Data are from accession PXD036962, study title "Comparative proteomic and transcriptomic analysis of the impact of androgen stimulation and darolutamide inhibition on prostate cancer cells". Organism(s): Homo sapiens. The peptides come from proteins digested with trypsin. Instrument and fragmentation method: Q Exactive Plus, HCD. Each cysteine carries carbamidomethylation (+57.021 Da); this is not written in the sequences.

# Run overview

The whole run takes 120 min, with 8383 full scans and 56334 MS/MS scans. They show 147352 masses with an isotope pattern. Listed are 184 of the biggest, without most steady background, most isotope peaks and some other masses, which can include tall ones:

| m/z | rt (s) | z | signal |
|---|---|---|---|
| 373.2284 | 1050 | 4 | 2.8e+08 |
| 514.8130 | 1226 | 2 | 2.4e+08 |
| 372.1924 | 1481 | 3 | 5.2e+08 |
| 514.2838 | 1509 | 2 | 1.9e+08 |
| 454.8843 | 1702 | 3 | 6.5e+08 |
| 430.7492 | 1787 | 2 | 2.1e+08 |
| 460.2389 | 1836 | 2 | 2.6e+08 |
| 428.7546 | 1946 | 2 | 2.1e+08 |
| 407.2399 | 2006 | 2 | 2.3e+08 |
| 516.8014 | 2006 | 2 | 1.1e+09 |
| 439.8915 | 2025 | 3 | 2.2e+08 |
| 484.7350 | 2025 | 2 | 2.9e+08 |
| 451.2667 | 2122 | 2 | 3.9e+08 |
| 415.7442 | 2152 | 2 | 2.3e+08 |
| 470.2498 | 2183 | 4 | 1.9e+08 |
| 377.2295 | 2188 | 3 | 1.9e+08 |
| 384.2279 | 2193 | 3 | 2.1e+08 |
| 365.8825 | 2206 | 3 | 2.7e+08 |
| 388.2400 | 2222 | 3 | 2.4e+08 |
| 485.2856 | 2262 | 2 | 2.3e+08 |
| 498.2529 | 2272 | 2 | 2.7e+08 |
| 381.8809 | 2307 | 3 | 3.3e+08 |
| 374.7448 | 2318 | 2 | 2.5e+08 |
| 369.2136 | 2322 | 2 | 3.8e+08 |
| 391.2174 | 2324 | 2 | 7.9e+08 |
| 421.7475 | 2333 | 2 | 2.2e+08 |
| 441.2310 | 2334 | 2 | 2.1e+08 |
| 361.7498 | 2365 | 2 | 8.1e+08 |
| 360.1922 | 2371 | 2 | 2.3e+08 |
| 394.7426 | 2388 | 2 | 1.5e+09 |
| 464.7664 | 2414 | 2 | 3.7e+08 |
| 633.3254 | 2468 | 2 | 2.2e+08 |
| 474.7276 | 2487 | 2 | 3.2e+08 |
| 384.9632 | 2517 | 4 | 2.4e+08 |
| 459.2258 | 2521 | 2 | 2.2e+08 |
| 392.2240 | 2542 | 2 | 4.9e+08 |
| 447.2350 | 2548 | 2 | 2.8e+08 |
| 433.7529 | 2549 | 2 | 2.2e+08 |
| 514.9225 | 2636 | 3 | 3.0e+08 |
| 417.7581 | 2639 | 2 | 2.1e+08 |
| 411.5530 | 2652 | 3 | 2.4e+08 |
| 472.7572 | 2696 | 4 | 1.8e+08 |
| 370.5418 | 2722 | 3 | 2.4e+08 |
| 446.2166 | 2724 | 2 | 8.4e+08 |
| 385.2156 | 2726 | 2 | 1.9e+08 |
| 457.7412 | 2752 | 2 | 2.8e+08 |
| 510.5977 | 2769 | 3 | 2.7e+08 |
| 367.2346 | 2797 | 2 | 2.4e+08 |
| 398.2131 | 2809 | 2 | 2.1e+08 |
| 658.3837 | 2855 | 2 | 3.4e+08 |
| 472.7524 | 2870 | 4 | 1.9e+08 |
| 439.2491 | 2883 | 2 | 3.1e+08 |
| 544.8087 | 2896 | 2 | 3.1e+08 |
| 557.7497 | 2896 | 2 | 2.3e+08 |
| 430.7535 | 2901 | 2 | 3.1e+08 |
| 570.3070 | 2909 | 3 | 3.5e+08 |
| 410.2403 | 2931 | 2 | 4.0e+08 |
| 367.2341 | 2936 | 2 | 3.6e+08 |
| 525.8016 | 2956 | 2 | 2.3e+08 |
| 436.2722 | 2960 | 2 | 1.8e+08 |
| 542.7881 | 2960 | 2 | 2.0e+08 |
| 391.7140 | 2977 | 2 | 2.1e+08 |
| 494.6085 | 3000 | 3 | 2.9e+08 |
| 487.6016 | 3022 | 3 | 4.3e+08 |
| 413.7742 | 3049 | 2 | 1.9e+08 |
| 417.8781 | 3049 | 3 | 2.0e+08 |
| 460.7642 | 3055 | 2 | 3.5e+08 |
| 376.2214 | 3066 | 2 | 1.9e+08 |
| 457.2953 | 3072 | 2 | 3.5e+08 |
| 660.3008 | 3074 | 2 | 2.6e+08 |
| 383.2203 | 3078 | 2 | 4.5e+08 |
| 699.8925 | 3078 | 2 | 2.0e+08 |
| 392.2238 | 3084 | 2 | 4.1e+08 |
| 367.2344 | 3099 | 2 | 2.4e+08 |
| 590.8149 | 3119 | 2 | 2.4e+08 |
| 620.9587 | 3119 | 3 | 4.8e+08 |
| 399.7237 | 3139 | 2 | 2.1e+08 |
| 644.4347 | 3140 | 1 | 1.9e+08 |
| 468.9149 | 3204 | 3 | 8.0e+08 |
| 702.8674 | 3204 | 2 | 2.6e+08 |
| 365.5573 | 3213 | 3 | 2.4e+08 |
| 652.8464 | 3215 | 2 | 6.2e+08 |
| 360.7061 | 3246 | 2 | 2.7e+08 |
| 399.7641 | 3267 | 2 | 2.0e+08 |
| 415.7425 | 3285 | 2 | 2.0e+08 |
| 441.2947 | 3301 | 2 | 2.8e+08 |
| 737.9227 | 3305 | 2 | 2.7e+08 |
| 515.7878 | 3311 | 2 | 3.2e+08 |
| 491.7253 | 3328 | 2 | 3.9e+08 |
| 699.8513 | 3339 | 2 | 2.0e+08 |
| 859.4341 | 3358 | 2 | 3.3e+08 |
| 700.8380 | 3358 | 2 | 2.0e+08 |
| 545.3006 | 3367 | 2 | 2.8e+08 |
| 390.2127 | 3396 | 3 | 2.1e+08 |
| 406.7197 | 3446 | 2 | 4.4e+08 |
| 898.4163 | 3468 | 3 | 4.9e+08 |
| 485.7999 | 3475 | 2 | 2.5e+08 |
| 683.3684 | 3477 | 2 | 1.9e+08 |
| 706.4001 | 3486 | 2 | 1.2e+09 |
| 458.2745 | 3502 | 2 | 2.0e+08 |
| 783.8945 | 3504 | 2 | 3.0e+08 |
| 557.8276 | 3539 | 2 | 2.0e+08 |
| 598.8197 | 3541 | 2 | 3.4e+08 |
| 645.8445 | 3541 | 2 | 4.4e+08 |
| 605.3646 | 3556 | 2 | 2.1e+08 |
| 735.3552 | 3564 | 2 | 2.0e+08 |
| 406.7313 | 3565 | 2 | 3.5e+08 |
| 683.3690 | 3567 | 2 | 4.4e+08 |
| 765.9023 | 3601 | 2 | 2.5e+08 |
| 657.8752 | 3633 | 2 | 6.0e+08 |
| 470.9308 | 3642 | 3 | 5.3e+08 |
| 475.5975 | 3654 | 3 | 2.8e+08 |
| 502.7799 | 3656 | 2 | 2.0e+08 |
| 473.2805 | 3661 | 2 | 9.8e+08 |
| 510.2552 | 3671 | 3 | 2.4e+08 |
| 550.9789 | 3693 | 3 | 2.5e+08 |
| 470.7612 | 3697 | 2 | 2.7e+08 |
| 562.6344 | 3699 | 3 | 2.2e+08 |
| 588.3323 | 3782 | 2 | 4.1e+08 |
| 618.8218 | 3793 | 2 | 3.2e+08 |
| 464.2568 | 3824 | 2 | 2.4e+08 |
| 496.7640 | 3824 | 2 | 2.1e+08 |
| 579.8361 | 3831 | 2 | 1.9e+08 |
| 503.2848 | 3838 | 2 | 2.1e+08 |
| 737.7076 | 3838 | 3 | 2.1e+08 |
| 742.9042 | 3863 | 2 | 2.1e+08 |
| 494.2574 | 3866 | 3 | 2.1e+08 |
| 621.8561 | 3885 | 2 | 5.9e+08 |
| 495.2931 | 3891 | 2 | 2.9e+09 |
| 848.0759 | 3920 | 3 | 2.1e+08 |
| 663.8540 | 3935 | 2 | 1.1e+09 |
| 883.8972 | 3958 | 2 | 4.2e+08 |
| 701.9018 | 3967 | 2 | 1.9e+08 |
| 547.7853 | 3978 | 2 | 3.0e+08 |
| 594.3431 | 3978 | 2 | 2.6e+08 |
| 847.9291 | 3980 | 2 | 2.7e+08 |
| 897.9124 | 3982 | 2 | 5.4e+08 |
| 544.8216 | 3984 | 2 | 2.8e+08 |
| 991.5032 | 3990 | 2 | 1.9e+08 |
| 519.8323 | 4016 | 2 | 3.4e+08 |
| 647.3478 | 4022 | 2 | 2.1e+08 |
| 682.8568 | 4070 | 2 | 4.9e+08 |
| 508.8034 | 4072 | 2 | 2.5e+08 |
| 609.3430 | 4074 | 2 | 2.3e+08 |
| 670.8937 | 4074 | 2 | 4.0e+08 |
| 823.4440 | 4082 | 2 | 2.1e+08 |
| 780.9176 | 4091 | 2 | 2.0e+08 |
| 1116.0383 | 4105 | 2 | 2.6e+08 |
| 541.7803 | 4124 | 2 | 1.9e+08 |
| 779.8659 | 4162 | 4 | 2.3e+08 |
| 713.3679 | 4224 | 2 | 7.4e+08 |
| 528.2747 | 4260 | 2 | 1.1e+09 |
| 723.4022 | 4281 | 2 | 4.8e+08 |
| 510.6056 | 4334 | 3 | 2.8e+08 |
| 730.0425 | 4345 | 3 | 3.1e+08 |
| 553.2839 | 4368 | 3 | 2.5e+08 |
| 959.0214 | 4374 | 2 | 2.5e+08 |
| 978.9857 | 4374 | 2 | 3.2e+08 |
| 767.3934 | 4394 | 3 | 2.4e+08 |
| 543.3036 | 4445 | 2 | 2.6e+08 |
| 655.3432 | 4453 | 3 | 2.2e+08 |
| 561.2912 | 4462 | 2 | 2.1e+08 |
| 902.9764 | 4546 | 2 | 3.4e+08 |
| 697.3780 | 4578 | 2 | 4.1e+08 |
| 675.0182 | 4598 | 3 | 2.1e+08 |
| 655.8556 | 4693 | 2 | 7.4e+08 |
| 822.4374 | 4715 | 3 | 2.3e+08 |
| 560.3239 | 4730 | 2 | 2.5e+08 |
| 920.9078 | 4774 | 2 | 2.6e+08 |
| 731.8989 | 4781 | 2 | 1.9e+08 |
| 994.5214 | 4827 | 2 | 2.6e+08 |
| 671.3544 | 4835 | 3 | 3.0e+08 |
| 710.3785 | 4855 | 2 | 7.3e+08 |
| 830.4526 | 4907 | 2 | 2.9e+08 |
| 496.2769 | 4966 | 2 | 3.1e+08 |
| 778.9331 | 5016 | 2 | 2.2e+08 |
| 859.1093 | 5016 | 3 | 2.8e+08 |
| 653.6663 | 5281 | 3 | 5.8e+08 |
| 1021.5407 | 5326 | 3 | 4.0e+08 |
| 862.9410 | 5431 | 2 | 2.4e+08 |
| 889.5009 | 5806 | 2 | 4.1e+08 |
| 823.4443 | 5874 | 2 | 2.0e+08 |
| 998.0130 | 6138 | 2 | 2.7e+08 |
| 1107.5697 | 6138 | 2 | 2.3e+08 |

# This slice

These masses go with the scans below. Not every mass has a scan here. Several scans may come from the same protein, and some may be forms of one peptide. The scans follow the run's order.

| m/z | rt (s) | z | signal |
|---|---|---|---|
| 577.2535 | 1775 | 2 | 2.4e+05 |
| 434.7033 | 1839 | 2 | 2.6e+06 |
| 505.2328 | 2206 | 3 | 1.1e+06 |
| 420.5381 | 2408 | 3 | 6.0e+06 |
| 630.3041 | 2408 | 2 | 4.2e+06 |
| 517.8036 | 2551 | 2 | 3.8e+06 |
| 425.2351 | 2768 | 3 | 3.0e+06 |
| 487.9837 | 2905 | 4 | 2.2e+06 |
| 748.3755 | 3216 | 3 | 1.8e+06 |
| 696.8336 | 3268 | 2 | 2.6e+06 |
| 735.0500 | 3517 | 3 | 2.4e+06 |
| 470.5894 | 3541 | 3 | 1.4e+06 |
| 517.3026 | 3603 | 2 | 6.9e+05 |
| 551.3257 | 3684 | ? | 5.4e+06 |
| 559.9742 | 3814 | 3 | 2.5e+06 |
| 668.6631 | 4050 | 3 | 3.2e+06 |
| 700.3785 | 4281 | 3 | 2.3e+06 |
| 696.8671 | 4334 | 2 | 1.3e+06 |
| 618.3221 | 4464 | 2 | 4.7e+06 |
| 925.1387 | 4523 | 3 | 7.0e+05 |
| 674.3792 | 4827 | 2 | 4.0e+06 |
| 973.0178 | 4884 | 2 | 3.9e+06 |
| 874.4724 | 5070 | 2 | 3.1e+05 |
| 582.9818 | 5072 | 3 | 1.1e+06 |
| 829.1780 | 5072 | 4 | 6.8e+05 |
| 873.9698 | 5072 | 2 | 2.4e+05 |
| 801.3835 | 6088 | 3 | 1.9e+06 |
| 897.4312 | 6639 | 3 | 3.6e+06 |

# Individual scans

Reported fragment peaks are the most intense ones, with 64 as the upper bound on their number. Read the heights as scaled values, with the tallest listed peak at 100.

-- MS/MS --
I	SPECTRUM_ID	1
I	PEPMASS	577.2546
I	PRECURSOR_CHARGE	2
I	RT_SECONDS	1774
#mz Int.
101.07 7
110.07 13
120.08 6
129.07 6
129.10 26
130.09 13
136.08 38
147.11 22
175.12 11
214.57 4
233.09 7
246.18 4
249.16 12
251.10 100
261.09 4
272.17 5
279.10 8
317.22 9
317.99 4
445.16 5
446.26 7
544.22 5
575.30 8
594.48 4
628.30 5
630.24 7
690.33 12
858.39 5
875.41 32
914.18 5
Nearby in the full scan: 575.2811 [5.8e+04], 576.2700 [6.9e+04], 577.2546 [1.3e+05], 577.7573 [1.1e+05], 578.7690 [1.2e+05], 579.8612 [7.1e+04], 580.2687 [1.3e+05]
Putative peptide: DYGQDEEAVK
Confidence in the match: 0.99
Source protein: Poly [ADP-ribose] polymerase 1 (PARP1, P09874)
Labelled peaks: 251.10: a2+; 136.08: immonium Y; 875.41: y8+; 129.10: y1-H2O+; 147.11: y1+; 130.09: y1-NH3+; 690.33: y6+; 317.22: y3+; 279.10: b2+; 575.30: y5+; 101.07: immonium Q; 446.26: y4+; 858.39: y8-NH3+; 445.16: int. DEEA; 246.18: y2+; 261.09: b2-H2O+

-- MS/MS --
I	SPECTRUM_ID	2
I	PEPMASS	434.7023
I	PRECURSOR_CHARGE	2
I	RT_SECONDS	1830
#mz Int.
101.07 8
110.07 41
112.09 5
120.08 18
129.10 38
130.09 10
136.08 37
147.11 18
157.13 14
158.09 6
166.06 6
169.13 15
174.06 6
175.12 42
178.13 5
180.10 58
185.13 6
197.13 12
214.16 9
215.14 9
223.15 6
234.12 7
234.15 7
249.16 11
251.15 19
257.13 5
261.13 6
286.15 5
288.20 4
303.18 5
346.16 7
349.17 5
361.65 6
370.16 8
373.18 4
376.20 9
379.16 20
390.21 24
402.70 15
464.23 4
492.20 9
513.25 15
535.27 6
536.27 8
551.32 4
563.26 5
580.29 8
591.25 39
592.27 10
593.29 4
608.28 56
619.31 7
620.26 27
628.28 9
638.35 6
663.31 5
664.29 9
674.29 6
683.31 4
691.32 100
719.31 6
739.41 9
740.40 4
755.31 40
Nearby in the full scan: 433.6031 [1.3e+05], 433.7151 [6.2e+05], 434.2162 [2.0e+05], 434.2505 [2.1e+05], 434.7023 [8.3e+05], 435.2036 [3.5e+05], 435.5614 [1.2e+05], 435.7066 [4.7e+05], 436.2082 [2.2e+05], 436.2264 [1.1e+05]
Putative peptide: IM(+15.99)DNGFR
Confidence in the match: 0.40
Source protein: Isoform 2 of Prostate tumor-overexpressed gene 1 protein (PTOV1, Q86YD1-2), if the peptide is right
Labelled peaks: 691.32: y6-CH4SO+; 608.28: y5+; 175.12: y1+; 755.31: y6+; 591.25: y5-NH3+; 120.08: immonium F; 402.70: p-CH4SO++; 197.13: b2-CH4SO+; 158.09: y1-NH3+; 261.13: b2+; 112.09: immonium R-NH3

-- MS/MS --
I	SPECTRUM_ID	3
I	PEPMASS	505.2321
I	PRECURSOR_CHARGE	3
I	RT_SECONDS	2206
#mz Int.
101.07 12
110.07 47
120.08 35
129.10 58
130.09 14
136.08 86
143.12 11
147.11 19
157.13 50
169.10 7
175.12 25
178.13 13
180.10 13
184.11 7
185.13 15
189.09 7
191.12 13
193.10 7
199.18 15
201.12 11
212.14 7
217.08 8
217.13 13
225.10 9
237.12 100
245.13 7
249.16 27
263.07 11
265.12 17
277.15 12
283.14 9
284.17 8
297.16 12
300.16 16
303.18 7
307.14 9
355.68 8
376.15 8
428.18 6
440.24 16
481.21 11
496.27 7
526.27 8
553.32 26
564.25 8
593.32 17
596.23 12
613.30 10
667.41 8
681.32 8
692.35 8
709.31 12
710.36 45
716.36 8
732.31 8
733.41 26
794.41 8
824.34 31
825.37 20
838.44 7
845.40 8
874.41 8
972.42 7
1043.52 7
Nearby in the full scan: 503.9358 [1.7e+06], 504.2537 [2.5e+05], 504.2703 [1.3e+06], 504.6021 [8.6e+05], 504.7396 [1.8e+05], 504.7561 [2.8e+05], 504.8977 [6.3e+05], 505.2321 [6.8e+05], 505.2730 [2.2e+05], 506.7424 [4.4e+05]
Putative peptide: TYYLM(+15.99)DPSGNAHK as its M+1 isotope
Confidence in the match: 0.99
Source protein: 3-phosphoinositide-dependent protein kinase 1 (PDPK1, O15530)
Labelled peaks: 237.12: a2+; 136.08: immonium Y; 129.10: y1-H2O+; 110.07: immonium H; 710.36: y7+; 147.11: y1+; 265.12: b2+; 130.09: y1-NH3+; 613.30: y6+; 284.17: y2+; 692.35: y7-H2O+; 564.25: int. PSGNAH; 355.68: y7++; 526.27: y5+; 376.15: int. LM(+15.99)D; 972.42: y9+; 428.18: b3+

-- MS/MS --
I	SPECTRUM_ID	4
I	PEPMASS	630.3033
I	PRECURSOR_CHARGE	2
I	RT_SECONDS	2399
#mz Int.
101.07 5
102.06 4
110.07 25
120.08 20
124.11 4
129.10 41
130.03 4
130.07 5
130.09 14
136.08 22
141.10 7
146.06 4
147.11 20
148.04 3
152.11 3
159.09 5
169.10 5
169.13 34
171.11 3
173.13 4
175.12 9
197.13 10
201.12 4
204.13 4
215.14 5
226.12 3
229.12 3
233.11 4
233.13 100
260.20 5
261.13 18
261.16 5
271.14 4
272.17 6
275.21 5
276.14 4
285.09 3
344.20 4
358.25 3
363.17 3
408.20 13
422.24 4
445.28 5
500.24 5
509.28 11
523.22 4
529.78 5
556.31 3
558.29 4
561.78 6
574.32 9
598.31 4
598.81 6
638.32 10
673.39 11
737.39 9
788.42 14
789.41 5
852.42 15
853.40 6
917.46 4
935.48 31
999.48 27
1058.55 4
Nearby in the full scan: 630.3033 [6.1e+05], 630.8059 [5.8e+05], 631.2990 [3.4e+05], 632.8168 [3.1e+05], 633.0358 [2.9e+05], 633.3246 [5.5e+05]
Putative peptide: M(+15.99)IFDVESM(+15.99)KK
Confidence in the match: 0.99
Source protein: Poly [ADP-ribose] polymerase 1 (PARP1, P09874)
Labelled peaks: 233.13: a2+; 129.10: y1-H2O+; 935.48: y8-CH4SO+; 999.48: y8+; 120.08: immonium F; 147.11: y1+; 261.13: b2+; 852.42: y7+; 130.09: y1-NH3+; 788.42: y7-CH4SO+; 408.20: b3+; 509.28: y4+; 673.39: y6-CH4SO+; 638.32: y5+; 197.13: b2-CH4SO+; 574.32: y5-CH4SO+; 737.39: y6+; 275.21: y2+; 500.24: y8++; 445.28: y4-CH4SO+; 558.29: b5-CH4SO+; 523.22: b4+; 344.20: b3-CH4SO+; 276.14: int. M(+15.99)K; 598.31: p-CH4SO++; 422.24: y3+; 102.06: immonium E; 201.12: int. VE-CO; 229.12: int. VE; 358.25: y3-CH4SO+; 363.17: int. SM(+15.99)K

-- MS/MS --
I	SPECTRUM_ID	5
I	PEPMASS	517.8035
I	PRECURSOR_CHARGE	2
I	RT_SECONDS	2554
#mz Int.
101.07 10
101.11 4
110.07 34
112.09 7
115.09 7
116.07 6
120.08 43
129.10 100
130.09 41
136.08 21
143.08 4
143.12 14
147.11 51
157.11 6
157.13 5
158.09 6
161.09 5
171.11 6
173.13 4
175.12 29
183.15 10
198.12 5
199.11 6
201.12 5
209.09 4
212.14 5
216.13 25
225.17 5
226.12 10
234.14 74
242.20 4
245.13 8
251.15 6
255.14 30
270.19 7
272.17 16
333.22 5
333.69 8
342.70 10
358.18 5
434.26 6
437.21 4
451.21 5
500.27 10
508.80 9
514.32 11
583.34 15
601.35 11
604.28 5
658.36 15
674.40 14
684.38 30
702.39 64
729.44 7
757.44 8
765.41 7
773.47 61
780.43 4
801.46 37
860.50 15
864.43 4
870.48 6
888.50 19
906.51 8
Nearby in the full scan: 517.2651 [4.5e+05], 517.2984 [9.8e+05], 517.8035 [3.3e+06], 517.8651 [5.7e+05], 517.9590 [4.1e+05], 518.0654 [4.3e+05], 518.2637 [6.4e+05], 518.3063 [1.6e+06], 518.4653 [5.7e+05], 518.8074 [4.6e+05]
Putative peptide: RLPFSTVSK
Confidence in the match: 0.99
Source protein: D-2-hydroxyglutarate dehydrogenase, mitochondrial (D2HGDH, Q8N465)
Labelled peaks: 129.10: y1-H2O+; 234.14: y2+; 702.39: b6+; 773.47: a7+; 147.11: y1+; 120.08: immonium F; 130.09: y1-NH3+; 801.46: b7+; 684.38: b6-H2O+; 216.13: y2-H2O+; 888.50: b8+; 860.50: a8+; 583.34: b5-H2O+; 674.40: a6+; 601.35: b5+; 514.32: b4+; 342.70: b6-H2O++; 508.80: p-H2O++; 245.13: int. PF; 270.19: b2+; 765.41: y7+; 112.09: immonium R-NH3; 434.26: y4+; 870.48: b8-H2O+; 201.12: int. TV; 173.13: int. TV-CO; 242.20: a2+; 101.11: immonium K

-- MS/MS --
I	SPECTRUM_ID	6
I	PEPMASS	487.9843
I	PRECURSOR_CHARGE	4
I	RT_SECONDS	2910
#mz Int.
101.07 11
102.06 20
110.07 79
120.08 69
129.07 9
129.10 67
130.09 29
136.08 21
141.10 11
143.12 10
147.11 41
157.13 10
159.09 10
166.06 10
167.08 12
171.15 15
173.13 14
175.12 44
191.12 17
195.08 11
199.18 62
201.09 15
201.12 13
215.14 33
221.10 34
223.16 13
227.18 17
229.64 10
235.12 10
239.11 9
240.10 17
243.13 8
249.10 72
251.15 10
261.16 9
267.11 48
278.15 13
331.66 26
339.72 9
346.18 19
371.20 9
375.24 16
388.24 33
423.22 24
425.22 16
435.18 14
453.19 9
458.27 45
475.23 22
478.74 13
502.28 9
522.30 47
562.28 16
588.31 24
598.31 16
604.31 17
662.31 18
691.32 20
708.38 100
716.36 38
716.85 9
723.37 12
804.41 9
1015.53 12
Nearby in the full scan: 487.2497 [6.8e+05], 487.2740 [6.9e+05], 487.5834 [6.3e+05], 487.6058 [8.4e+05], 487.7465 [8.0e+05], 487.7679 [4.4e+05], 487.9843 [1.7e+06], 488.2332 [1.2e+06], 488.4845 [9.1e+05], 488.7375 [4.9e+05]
Putative peptide: LEQM(+15.99)PSKEDAIEHFMK
Confidence in the match: 0.99
Source protein: Poly [ADP-ribose] polymerase 1 (PARP1, P09874)
Labelled peaks: 110.07: immonium H; 120.08: immonium F; 129.10: y1-H2O+; 147.11: y1+; 215.14: a2+; 130.09: y1-NH3+; 691.32: y5+; 102.06: immonium E; 562.28: y4+; 425.22: y3+; 278.15: y2+; 101.07: immonium Q; 804.41: y6+; 243.13: b2+

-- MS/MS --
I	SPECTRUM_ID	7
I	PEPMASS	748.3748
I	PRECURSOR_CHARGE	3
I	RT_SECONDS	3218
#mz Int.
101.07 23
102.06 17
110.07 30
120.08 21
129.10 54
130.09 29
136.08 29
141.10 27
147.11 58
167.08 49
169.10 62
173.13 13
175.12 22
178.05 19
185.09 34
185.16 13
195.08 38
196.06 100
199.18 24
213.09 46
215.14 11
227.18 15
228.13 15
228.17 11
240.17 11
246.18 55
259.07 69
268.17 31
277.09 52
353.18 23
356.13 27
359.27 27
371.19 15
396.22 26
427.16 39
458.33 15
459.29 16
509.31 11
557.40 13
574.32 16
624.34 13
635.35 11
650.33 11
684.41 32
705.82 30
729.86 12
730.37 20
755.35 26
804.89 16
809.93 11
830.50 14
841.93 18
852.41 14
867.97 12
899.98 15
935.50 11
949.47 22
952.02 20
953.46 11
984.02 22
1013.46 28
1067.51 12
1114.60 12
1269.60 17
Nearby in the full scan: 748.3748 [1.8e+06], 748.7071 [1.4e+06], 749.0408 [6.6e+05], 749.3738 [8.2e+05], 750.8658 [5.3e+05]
Putative peptide: EM(+15.99)PAVQLDTQHM(+15.99)GTDVVIVK
Confidence in the match: 0.99
Source protein: SPRY domain-containing protein 7 (SPRYD7, Q5W111)
Labelled peaks: 259.07: b2-H2O+; 147.11: y1+; 246.18: y2+; 129.10: y1-H2O+; 277.09: b2+; 213.09: b2-CH4SO+; 427.16: b4-H2O+; 268.17: int. PAV; 110.07: immonium H; 130.09: y1-NH3+; 356.13: b3-H2O+; 359.27: y3+; 396.22: int. PAVQ; 101.07: immonium Q; 984.02: y18++; 952.02: y18-CH4SO++; 841.93: y15-NH3++; 102.06: a1+; 458.33: y4+; 899.98: y16++; 830.50: y8+; 624.34: int. PAVQLD; 557.40: y5+; 729.86: y13++; 867.97: y16-CH4SO++; 1114.60: y10+; 509.31: int. PAVQL; 228.17: y2-H2O+; 935.50: y17++

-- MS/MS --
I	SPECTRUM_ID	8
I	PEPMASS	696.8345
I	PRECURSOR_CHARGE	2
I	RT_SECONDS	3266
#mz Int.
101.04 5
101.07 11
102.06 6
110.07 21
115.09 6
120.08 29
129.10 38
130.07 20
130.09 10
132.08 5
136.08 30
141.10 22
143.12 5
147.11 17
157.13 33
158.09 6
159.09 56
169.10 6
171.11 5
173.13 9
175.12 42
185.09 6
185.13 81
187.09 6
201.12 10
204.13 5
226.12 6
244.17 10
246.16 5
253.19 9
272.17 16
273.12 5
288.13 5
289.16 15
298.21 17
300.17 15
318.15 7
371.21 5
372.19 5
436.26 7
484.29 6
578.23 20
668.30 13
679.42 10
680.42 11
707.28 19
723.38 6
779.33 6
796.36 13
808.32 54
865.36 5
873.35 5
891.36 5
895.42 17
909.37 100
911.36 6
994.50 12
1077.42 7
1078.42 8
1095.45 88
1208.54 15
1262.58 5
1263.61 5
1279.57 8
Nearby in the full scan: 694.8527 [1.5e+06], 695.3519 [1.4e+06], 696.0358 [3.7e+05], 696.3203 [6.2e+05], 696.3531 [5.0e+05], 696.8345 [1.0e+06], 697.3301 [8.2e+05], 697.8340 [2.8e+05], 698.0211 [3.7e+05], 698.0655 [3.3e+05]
Putative peptide: IAIWTTECENR
Confidence in the match: 0.99
Source protein: Isoform 3 of Eukaryotic translation initiation factor 4E (EIF4E, P06730-3) (or a close relative)
Labelled peaks: 909.37: y7+; 1095.45: y8+; 185.13: b2+; 159.09: immonium W; 808.32: y6+; 175.12: y1+; 157.13: a2+; 578.23: y4+; 707.28: y5+; 298.21: b3+; 272.17: int. IW-CO; 1208.54: y9+; 300.17: int. IW; 289.16: y2+; 1279.57: y10+; 1078.42: y8-NH3+; 158.09: y1-NH3+; 102.06: immonium E; 484.29: b4+; 891.36: y7-H2O+; 288.13: int. WT; 371.21: int. AIW

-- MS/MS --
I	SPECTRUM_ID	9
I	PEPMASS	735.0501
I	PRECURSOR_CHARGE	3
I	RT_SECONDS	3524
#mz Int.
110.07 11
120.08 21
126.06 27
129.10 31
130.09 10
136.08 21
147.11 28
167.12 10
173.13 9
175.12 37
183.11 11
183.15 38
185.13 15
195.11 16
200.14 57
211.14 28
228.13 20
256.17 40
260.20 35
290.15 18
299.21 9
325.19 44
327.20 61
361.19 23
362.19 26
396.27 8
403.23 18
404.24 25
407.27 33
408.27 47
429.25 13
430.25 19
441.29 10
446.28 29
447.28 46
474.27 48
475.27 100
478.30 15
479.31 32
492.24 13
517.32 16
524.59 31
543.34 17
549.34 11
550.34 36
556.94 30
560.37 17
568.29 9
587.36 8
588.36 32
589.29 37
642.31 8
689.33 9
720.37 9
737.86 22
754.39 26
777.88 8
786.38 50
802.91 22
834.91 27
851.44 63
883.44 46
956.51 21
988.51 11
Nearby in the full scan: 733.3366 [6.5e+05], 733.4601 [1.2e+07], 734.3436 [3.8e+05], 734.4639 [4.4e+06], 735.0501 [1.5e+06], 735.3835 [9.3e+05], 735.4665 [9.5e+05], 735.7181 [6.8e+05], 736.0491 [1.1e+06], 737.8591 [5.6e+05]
Putative peptide: NLPLPPPPPPR(+14.02)GGDLM(+15.99)AYDR
Confidence in the match: 0.35
Source protein: Heterogeneous nuclear ribonucleoprotein K (HNRNPK, P61978), if the peptide is right
Labelled peaks: 851.44: y16-CH4SO++; 200.14: a2+; 786.38: y14++; 883.44: y16++; 325.19: b3+; 175.12: y1+; 834.91: y15++; 754.39: y14-CH4SO++; 737.86: y13++; 802.91: y15-CH4SO++; 956.51: y18-CH4SO++; 136.08: immonium Y; 228.13: b2+; 290.15: y2+; 988.51: y18++; 689.33: y12++; 720.37: y6-CH4SO+; 777.88: y14-NH3++

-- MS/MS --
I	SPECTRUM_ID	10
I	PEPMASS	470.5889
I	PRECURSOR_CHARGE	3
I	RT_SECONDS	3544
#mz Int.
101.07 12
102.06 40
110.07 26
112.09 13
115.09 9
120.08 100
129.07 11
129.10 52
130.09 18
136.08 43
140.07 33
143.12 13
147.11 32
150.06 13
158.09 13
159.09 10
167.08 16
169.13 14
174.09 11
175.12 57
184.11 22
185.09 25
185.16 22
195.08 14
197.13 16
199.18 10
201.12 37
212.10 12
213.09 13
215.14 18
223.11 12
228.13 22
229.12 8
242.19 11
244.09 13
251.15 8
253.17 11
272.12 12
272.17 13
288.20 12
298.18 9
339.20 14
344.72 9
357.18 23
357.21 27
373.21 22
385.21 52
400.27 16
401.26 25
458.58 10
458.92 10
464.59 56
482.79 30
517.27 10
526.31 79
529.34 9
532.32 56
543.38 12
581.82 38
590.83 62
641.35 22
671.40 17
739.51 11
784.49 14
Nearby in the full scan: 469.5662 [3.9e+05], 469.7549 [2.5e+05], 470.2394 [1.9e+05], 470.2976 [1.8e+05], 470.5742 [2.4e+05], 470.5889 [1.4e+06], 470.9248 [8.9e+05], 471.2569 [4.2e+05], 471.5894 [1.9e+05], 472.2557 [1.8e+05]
Putative peptide: QTESYLRPLFR
Confidence in the match: 0.99
Source protein: Pre-mRNA-splicing factor 18 (PRPF18, Q99633)
Labelled peaks: 120.08: immonium F; 526.31: y8++; 590.83: y9++; 175.12: y1+; 464.59: p-H2O+++; 532.32: y4+; 136.08: immonium Y; 102.06: immonium E; 581.82: y9-H2O++; 482.79: y7++; 401.26: y6++; 641.35: y10++; 671.40: y5-NH3+; 784.49: y6-NH3+; 112.09: immonium R-NH3; 158.09: y1-NH3+; 213.09: b2-NH3+; 212.10: b2-H2O+; 101.07: a1+; 344.72: y5++

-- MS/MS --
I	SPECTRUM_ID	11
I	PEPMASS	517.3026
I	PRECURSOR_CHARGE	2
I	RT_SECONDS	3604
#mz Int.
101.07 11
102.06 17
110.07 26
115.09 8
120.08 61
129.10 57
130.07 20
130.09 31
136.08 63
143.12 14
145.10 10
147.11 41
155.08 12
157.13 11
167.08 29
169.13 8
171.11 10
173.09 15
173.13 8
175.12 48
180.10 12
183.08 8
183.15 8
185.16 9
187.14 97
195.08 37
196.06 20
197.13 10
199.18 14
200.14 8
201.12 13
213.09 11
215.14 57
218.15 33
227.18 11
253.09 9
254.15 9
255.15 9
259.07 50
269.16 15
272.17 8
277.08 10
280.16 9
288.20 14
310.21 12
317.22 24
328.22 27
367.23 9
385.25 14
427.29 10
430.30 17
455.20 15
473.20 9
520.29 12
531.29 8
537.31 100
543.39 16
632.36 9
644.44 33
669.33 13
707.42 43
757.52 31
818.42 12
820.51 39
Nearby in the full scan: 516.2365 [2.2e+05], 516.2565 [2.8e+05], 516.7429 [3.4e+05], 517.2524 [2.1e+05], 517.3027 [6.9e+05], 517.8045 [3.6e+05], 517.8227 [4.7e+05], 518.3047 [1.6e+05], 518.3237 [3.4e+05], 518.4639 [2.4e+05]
Putative peptide: EM(+15.99)ITLLVAK
Confidence in the match: 0.99
Source protein: Calcium-dependent secretion activator 1 (CADPS, Q9ULU8)
Labelled peaks: 129.10: y1-H2O+; 259.07: b2-H2O+; 147.11: y1+; 218.15: y2+; 644.44: y6+; 757.52: y7+; 130.09: y1-NH3+; 328.22: int. ITL; 317.22: y3+; 102.06: a1+; 430.30: y4+; 543.39: y5+; 201.12: y2-NH3+; 310.21: int. ITL-H2O; 213.09: b2-CH4SO+; 427.29: int. TLLV; 277.08: b2+; 473.20: b4-H2O+; 200.14: y2-H2O+

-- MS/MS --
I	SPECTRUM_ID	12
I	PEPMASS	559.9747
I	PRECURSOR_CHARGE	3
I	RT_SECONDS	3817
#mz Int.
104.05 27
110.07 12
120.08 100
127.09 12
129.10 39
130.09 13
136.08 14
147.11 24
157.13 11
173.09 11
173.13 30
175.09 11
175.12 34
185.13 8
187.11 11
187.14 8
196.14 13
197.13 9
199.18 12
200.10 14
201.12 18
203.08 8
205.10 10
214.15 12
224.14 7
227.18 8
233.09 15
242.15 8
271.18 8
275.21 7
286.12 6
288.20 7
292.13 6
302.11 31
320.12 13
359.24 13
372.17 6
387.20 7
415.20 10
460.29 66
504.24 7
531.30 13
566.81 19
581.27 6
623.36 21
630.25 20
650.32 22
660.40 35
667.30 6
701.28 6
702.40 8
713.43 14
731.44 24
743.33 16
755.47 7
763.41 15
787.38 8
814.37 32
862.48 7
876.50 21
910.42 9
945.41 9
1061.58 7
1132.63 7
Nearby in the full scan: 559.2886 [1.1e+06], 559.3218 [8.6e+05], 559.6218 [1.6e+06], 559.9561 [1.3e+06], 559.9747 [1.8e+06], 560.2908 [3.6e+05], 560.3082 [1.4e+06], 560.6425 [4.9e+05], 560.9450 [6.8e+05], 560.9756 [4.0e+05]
Putative peptide: (+27.99)-GFSLLATEDKEALKK
Confidence in the match: 0.65
Also possible: GFS(+27.99)LLATEDKEALKK [0.15]
Too few site-determining ions to place the modification firmly.
Source protein: Poly [ADP-ribose] polymerase 1 (PARP1, P09874), if the peptide is right
Labelled peaks for the leading candidate: 120.08: immonium F; 129.10: y1-H2O+; 302.11: b3-H2O+; 147.11: y1+; 623.36: y11++; 566.81: y10++; 233.09: b2+; 531.30: y9++; 130.09: y1-NH3+; 320.12: b3+; 205.10: a2+; 415.20: b4-H2O+; 1061.58: y9+; 1132.63: y10+; 275.21: y2+; 292.13: a3+

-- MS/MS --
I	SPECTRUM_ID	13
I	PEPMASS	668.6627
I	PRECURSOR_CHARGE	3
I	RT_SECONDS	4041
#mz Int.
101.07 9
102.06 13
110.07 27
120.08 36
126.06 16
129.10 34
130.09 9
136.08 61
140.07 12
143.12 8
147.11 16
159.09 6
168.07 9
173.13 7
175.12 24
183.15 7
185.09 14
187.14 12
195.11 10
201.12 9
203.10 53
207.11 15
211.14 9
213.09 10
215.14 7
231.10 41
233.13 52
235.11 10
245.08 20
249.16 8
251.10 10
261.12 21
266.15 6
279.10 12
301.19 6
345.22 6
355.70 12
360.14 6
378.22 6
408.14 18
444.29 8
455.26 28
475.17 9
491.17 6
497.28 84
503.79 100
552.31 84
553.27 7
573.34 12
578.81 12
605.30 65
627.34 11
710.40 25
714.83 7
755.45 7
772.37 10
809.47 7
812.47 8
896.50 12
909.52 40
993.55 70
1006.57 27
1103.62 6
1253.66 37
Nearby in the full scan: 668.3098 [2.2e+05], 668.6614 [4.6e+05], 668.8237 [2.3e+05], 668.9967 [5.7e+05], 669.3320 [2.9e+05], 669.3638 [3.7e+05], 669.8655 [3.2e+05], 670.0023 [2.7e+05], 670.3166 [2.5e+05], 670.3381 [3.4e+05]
Putative peptide: TEEDYIPYPSVHEVLGR
Confidence in the match: 0.99
Source protein: Rap1 GTPase-activating protein 1 (RAP1GAP, P47736)
Labelled peaks: 497.28: y9++; 993.55: y9+; 136.08: immonium Y; 203.10: a2+; 231.10: b2+; 1253.66: y11+; 110.07: immonium H; 710.40: y6+; 175.12: y1+; 408.14: int. EDY; 102.06: immonium E; 355.70: y6++; 578.81: y10++; 896.50: y8+; 573.34: y5+; 627.34: y11++; 213.09: b2-H2O+; 475.17: b4+; 444.29: y4+; 809.47: y7+; 360.14: b3+; 345.22: y3+

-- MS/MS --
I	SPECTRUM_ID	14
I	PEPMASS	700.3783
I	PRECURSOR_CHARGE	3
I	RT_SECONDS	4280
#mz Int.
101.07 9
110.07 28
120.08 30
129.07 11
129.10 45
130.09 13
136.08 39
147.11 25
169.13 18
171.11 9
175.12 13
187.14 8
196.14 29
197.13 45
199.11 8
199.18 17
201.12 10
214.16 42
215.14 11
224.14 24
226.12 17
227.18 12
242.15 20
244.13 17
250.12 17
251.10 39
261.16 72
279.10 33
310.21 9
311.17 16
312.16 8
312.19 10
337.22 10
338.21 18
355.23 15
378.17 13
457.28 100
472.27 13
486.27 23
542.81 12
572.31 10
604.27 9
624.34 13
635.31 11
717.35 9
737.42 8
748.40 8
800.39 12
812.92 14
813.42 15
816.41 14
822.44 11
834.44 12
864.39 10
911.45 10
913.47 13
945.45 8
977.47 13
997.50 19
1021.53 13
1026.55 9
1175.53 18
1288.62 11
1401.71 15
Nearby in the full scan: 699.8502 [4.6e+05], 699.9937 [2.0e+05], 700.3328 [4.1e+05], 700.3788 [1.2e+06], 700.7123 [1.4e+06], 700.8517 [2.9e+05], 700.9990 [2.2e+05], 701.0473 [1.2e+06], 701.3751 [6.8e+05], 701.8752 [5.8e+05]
Putative peptide: QLLLTEGPHLYYVDPVNK
Confidence in the match: 0.99
Source protein: 3-phosphoinositide-dependent protein kinase 1 (PDPK1, O15530)
Labelled peaks: 457.28: y4+; 261.16: y2+; 197.13: int. PV; 129.10: y1-H2O+; 214.16: a2+; 136.08: immonium Y; 110.07: immonium H; 147.11: y1+; 224.14: b2-H2O+; 486.27: b9-H2O++; 242.15: b2+; 997.50: y8+; 338.21: b3-NH3+; 169.13: int. PV-CO; 199.18: int. LL-CO; 244.13: y2-NH3+; 311.17: int. PVN; 813.42: b14-H2O++ 13C; 355.23: b3+; 1401.71: y12+; 812.92: b14-H2O++; 816.41: y14++; 624.34: b11-H2O++; 378.17: int. YVD; 130.09: y1-NH3+; 542.81: b10-H2O++; 227.18: int. LL; 834.44: y7+; 215.14: int. LT; 337.22: b3-H2O+; 572.31: y5+; 101.07: a1+; 312.16: int. VDP; 187.14: int. LT-CO; 737.42: b7-H2O+
Probable co-eluting peptide: TPLLLM(+15.99)LGQEDR [z=2] - 175.12: y1+; 199.11: b2+; 312.19: b3+; 604.27: y5+; 717.35: y6+; 864.39: y7+; 977.47: y8+

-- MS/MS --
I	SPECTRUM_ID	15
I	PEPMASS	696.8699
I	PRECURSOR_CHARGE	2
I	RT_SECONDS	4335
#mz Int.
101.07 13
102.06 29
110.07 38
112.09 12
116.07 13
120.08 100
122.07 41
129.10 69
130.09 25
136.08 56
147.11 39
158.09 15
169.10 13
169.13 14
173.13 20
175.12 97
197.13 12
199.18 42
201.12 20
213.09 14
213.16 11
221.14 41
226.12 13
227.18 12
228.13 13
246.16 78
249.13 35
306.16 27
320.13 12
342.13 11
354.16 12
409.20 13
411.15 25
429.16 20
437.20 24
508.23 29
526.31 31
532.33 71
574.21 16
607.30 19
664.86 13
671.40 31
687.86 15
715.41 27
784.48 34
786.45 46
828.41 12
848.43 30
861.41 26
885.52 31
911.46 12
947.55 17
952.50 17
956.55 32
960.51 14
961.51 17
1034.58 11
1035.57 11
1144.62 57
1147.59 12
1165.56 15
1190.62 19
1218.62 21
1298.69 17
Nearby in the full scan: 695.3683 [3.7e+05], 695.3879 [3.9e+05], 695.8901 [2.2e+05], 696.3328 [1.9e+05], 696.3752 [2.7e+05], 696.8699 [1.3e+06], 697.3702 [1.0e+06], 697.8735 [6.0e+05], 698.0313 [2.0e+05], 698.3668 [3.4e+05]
Against scan 10, this peptide measures about 17.02 Da lighter. Recurring here: scan 10's y1+, y4+ and y8++.
Putative peptide: (-17.03)-QTESYLRPLFR
Confidence in the match: 0.98
Source protein: Pre-mRNA-splicing factor 18 (PRPF18, Q99633)
Labelled peaks: 120.08: immonium F; 175.12: y1+; 532.33: y4+; 136.08: immonium Y; 784.48: y6-NH3+; 526.31: y8++; 671.40: y5-NH3+; 102.06: immonium E; 861.41: b7+; 411.15: b4-H2O+; 1218.62: b10+; 429.16: b4+; 1190.62: a10+; 947.55: y7-NH3+; 687.86: p-H2O++; 158.09: y1-NH3+; 213.09: b2+; 101.07: immonium Q; 112.09: immonium R-NH3; 342.13: b3+; 1034.58: y8-NH3+

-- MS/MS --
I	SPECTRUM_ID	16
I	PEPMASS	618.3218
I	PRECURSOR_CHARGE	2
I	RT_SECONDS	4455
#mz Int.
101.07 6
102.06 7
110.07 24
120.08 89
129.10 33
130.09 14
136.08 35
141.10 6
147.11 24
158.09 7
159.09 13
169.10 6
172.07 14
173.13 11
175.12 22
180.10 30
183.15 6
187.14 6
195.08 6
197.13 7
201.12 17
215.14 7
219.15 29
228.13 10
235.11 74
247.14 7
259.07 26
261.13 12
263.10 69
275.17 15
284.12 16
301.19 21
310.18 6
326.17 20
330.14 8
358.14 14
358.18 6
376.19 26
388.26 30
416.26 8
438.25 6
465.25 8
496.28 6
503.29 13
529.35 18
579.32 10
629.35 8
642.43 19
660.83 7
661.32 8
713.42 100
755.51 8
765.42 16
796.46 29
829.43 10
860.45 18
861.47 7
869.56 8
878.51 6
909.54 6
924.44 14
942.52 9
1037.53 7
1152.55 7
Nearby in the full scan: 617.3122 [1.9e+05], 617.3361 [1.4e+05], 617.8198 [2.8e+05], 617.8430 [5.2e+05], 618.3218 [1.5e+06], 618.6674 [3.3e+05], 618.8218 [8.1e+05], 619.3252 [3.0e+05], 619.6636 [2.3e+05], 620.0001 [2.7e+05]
Putative peptide: DFIM(+15.99)PLDLGAK
Confidence in the match: 0.99
Source protein: D-2-hydroxyglutarate dehydrogenase, mitochondrial (D2HGDH, Q8N465)
Labelled peaks: 713.42: y7+; 120.08: immonium F; 235.11: a2+; 263.10: b2+; 129.10: y1-H2O+; 388.26: y4+; 796.46: y8-CH4SO+; 376.19: b3+; 147.11: y1+; 326.17: int. PLD; 860.45: y8+; 201.12: y2-NH3+; 275.17: y3+; 130.09: y1-NH3+; 503.29: y5+; 261.13: int. IM(+15.99); 909.54: y9-CH4SO+

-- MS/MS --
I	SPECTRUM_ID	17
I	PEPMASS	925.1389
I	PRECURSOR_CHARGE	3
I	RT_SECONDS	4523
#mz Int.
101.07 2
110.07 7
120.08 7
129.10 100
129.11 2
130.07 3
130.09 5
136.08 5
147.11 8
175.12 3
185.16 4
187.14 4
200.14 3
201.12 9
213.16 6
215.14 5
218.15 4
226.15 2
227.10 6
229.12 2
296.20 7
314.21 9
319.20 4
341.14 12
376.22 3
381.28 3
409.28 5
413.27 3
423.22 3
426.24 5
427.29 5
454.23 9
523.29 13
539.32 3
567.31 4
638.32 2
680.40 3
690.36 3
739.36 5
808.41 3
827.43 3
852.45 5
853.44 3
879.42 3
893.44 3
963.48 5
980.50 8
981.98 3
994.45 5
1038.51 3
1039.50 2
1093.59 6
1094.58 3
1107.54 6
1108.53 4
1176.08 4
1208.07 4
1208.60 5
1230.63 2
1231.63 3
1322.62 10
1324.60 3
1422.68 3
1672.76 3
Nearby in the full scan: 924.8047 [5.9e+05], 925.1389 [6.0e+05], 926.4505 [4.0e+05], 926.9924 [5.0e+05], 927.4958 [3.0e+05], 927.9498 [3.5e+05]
Putative peptide: DLKPENILLN(+0.98)EDM(+15.99)HIQITDFGTAK as its M+1 isotope
Confidence in the match: 0.60
Also possible: DLKPENILLNEDM(+15.99)HIQITDFGTAK as its M+2 isotope [0.25]
Either deamidation, or the instrument picked a heavier isotope.
Source protein: 3-phosphoinositide-dependent protein kinase 1 (PDPK1, O15530)
Labelled peaks for the leading candidate: 129.10: y1-H2O+; 523.29: y5+; 341.14: int. PEN; 201.12: a2+; 454.23: int. PENI; 980.50: y9+; 147.11: y1+; 120.08: immonium F; 110.07: immonium H; 1093.59: y10+; 739.36: y7+; 130.09: y1-NH3+; 1208.60: y21++; 963.48: y9-NH3+; 852.45: y8+; 319.20: y3+; 567.31: b10-H2O++; 218.15: y2+; 376.22: y4+; 1038.51: y18++; 200.14: y2-H2O+; 680.40: int. PENILL; 981.98: y17++; 638.32: y6+; 229.12: b2+; 101.07: immonium Q

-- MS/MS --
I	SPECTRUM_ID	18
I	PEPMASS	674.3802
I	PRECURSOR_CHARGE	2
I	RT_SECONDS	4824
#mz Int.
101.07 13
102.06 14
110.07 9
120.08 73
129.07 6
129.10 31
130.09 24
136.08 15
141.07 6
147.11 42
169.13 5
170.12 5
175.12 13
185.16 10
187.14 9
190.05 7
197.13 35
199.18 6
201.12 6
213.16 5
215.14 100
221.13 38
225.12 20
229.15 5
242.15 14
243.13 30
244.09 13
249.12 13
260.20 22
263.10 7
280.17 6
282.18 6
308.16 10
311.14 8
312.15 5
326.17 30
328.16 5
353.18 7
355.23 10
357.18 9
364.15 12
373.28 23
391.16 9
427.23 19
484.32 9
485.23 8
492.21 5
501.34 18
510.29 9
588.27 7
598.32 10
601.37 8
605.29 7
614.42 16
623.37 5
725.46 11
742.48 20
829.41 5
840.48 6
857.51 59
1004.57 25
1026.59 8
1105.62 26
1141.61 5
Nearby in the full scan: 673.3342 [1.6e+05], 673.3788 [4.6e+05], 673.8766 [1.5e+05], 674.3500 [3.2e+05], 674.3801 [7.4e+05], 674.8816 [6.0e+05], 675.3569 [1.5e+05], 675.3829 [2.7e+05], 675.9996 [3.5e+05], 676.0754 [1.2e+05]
Putative peptide: ELTFDQLQLLK
Confidence in the match: 0.99
Source protein: Glycerophosphocholine phosphodiesterase GPCPD1 (GPCPD1, Q9NPB8)
Labelled peaks: 215.14: a2+; 120.08: immonium F; 857.51: y7+; 147.11: y1+; 221.13: int. TF-CO; 129.10: y1-H2O+; 243.13: b2+; 326.17: b3-H2O+; 1105.62: y9+; 1004.57: y8+; 130.09: y1-NH3+; 373.28: y3+; 260.20: y2+; 742.48: y6+; 225.12: b2-H2O+; 501.34: y4+; 614.42: y5+; 102.06: a1+; 242.15: int. QL; 244.09: int. DQ; 101.07: immonium Q; 249.12: int. TF; 364.15: int. TFD; 725.46: y6-NH3+; 355.23: int. LQL; 484.32: y4-NH3+; 391.16: int. FDQ; 357.18: int. DQL; 485.23: int. DQLQ; 588.27: b5-H2O+; 263.10: int. FD; 840.48: y7-NH3+; 492.21: int. TFDQ; 829.41: b7-H2O+

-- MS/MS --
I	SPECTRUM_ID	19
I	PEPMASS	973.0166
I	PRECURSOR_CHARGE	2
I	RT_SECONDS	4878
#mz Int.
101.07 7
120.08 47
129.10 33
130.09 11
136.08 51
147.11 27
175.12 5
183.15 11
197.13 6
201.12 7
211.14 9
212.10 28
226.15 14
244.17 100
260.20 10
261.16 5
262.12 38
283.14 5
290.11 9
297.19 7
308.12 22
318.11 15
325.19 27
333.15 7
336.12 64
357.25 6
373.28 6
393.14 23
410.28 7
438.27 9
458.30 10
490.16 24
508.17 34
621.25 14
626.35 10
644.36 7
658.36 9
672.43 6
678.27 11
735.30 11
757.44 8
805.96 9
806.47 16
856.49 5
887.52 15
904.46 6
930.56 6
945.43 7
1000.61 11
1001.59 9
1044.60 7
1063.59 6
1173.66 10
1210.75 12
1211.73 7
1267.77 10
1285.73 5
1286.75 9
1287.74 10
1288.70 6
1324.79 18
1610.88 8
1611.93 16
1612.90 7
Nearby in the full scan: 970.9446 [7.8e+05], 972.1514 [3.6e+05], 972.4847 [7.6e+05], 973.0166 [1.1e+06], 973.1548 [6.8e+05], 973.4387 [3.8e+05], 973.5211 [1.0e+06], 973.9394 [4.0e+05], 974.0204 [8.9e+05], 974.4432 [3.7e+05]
Putative peptide: (+27.99)-GSYGDLGGPIITTQVTIPK
Confidence in the match: 0.85
Source protein: Heterogeneous nuclear ribonucleoprotein K (HNRNPK, P61978)
Labelled peaks: 244.17: y2+; 336.12: b3+; 136.08: immonium Y; 508.17: b5+; 129.10: y1-H2O+; 212.10: int. GGP; 147.11: y1+; 325.19: int. LGGP; 490.16: b5-H2O+; 393.14: b4+; 308.12: a3+; 1324.79: y13+; 887.52: y8+; 318.11: b3-H2O+; 621.25: b6+; 226.15: y2-H2O+; 1210.75: y11+; 183.15: int. PI-CO; 735.30: b8+; 1000.61: y9+; 130.09: y1-NH3+; 678.27: b7+; 1267.77: y12+; 458.30: y4+; 211.14: int. PI; 201.12: int. VT; 101.07: immonium Q; 945.43: b10+; 357.25: y3+

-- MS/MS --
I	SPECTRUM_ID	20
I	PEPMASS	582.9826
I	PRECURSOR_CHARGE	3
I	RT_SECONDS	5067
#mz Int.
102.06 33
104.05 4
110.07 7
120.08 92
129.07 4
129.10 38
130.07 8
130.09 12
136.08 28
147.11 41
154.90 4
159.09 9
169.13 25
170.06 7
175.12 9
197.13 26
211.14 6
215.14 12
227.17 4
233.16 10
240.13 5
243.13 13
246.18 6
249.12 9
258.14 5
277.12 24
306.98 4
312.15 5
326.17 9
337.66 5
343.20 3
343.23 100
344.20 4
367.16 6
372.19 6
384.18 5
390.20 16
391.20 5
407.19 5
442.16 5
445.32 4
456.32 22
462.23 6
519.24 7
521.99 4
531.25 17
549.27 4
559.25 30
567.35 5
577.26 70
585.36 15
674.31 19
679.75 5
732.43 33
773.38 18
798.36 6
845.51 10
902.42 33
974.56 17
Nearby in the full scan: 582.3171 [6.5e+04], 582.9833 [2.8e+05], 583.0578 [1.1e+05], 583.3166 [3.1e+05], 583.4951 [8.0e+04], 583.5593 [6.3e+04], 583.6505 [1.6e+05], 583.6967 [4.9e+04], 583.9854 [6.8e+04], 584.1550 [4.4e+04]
Putative peptide: KFDADPVELFEIPVK
Confidence in the match: 0.99
Source protein: Glycerophosphocholine phosphodiesterase GPCPD1 (GPCPD1, Q9NPB8)
Labelled peaks: 343.23: y3+; 120.08: immonium F; 577.26: b5+; 147.11: y1+; 129.10: y1-H2O+; 102.06: immonium E; 902.42: b8+; 732.43: y6+; 559.25: b5-H2O+; 197.13: int. PV; 169.13: int. PV-CO; 277.12: int. FE; 456.32: y4+; 674.31: b6+; 773.38: b7+; 974.56: y8+; 390.20: int. ELF; 585.36: y5+; 243.13: int. EL; 130.09: y1-NH3+; 215.14: int. EL-CO; 845.51: y7+; 326.17: int. PVE; 249.12: int. FE-CO; 519.24: int. ELFE; 246.18: y2+; 372.19: int. ELF-H2O; 211.14: int. IP; 462.23: b4+; 337.66: b6++; 391.20: b3+; 567.35: y5-H2O+; 312.15: int. DPV; 549.27: a5+

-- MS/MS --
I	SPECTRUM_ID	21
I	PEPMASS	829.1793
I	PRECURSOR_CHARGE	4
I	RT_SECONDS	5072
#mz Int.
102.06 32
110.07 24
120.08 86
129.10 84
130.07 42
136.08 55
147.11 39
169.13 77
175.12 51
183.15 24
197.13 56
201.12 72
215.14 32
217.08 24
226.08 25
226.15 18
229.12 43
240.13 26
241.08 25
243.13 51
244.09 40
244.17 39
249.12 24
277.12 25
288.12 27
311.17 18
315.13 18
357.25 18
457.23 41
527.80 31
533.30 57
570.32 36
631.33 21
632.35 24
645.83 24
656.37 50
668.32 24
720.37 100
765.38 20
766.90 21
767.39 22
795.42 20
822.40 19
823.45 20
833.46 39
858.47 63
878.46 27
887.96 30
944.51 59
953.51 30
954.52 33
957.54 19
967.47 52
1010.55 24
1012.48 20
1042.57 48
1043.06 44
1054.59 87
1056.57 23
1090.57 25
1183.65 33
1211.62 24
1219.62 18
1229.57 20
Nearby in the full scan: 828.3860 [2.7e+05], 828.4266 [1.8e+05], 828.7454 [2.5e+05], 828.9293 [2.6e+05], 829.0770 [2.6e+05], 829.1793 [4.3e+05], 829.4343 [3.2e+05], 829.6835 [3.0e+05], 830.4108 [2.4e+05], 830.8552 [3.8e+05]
Putative peptide: EEDQKPLTSSNPVLELELAEEKLPM(+15.99)TLSR as its M+1 isotope
Confidence in the match: 0.90
Source protein: Pre-mRNA-splicing factor 18 (PRPF18, Q99633)
Labelled peaks: 720.37: y6+; 944.51: y16++; 175.12: y1+; 656.37: y6-CH4SO+; 1042.57: y18++; 833.46: y7+; 102.06: a1+; 887.96: y15++; 241.08: b2-H2O+; 645.83: y11++; 766.90: y13++; 1229.57: b11+; 823.45: y14++; 822.40: b7-H2O+; 311.17: int. NPV; 1219.62: y10+

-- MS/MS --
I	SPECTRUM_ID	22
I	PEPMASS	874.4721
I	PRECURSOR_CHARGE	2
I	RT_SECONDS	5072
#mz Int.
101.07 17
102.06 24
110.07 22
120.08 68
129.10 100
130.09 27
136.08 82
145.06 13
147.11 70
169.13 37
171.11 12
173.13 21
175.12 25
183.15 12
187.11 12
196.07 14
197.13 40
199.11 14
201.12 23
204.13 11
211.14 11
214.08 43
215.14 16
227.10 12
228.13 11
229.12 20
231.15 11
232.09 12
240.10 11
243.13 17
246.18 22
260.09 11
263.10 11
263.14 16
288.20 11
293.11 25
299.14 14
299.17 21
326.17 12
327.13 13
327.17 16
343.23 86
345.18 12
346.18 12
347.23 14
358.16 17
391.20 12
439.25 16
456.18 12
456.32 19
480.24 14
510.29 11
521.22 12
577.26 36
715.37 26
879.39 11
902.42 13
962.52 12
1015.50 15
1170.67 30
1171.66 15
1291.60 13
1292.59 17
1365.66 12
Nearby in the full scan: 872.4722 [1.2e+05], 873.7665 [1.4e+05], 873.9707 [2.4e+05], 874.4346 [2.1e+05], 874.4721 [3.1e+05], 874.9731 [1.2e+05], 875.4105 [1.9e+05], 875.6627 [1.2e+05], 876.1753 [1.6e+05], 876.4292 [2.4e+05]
Putative peptide: KFDADPVELFEIPVK as its M+1 isotope
Confidence in the match: 0.99
Source protein: Glycerophosphocholine phosphodiesterase GPCPD1 (GPCPD1, Q9NPB8)
Labelled peaks: 129.10: y1-H2O+; 343.23: y3+; 147.11: y1+; 120.08: immonium F; 577.26: b5+; 1170.67: y10+; 130.09: y1-NH3+; 102.06: immonium E; 246.18: y2+; 456.32: y4+; 439.25: int. PVEL; 902.42: b8+; 391.20: b3+; 326.17: int. PVE

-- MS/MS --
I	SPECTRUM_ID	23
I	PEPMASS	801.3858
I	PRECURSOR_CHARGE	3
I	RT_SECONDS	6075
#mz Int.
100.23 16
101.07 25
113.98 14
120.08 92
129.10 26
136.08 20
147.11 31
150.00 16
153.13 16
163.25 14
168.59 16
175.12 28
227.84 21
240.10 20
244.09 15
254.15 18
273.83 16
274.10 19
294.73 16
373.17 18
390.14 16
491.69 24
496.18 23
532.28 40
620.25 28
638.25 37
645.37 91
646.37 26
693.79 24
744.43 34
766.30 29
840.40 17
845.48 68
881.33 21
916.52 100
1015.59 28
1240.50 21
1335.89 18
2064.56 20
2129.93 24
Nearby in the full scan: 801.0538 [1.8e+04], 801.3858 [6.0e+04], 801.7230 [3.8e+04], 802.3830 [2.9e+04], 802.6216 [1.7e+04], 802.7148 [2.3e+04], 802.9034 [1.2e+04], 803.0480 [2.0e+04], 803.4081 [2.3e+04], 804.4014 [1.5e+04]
Putative peptide: none found

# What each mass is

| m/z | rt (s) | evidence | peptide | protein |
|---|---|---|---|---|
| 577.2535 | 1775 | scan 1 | DYGQDEEAVK | PARP1 |
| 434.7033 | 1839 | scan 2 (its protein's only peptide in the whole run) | IM(+15.99)DNGFR (only a guess) | PTOV1, if the peptide is right (rests on one peptide) |
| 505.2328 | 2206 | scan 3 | TYYLM(+15.99)DPSGNAHK as its M+1 isotope | PDPK1 |
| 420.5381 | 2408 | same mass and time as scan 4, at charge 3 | M(+15.99)IFDVESM(+15.99)KK | PARP1 |
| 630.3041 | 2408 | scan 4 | M(+15.99)IFDVESM(+15.99)KK | PARP1 |
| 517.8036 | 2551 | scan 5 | RLPFSTVSK | D2HGDH |
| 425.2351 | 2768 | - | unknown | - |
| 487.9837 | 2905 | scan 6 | LEQM(+15.99)PSKEDAIEHFMK | PARP1 |
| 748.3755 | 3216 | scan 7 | EM(+15.99)PAVQLDTQHM(+15.99)GTDVVIVK | SPRYD7 |
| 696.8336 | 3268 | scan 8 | IAIWTTECENR | EIF4E (or a close relative) |
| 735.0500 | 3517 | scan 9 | NLPLPPPPPPR(+14.02)GGDLM(+15.99)AYDR (only a guess) | HNRNPK, if the peptide is right |
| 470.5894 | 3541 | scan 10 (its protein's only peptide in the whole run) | QTESYLRPLFR | PRPF18 (rests on one peptide) |
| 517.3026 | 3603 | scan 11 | EM(+15.99)ITLLVAK | CADPS |
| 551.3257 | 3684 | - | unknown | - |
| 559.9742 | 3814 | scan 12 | (+27.99)-GFSLLATEDKEALKK (uncertain) | PARP1, if the peptide is right |
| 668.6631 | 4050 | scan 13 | TEEDYIPYPSVHEVLGR | RAP1GAP |
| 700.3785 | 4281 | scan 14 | QLLLTEGPHLYYVDPVNK | PDPK1 |
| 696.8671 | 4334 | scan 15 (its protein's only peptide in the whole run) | (-17.03)-QTESYLRPLFR | PRPF18 (rests on one peptide) |
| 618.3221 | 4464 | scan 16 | DFIM(+15.99)PLDLGAK | D2HGDH |
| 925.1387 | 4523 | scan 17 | DLKPENILLN(+0.98)EDM(+15.99)HIQITDFGTAK as its M+1 isotope (uncertain) | PDPK1 |
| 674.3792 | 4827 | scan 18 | ELTFDQLQLLK | GPCPD1 |
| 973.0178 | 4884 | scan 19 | (+27.99)-GSYGDLGGPIITTQVTIPK | HNRNPK |
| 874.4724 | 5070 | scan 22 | KFDADPVELFEIPVK as its M+1 isotope | GPCPD1 |
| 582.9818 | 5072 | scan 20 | KFDADPVELFEIPVK | GPCPD1 |
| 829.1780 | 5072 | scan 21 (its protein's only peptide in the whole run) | EEDQKPLTSSNPVLELELAEEKLPM(+15.99)TLSR as its M+1 isotope | PRPF18 (rests on one peptide) |
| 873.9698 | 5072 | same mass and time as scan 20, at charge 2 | KFDADPVELFEIPVK | GPCPD1 |
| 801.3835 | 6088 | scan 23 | unknown | - |
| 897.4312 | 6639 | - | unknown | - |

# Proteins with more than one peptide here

- Scans 1, 4 and 6: 3 peptides of Poly [ADP-ribose] polymerase 1 (PARP1, P09874). These scans cover residues 601-616, 644-653 and 675-684 of its 1014 residues. Scan 12 may belong here too.
- Scans 3, 14 and 17: 3 peptides of 3-phosphoinositide-dependent protein kinase 1 (PDPK1, O15530). These scans cover residues 205-228, 475-492 and 522-534 of its 556 residues.
- Scans 5 and 16: 2 peptides of D-2-hydroxyglutarate dehydrogenase, mitochondrial (D2HGDH, Q8N465). These scans cover residues 56-64 and 185-195 of its 521 residues.
- Scans 10, 15 and 21: 2 peptides of Pre-mRNA-splicing factor 18 (PRPF18, Q99633). These scans cover residues 53-81 and 225-235 of its 342 residues.
- Scans 18, 20 and 22: 2 peptides of Glycerophosphocholine phosphodiesterase GPCPD1 (GPCPD1, Q9NPB8). These scans cover residues 384-409 of its 672 residues.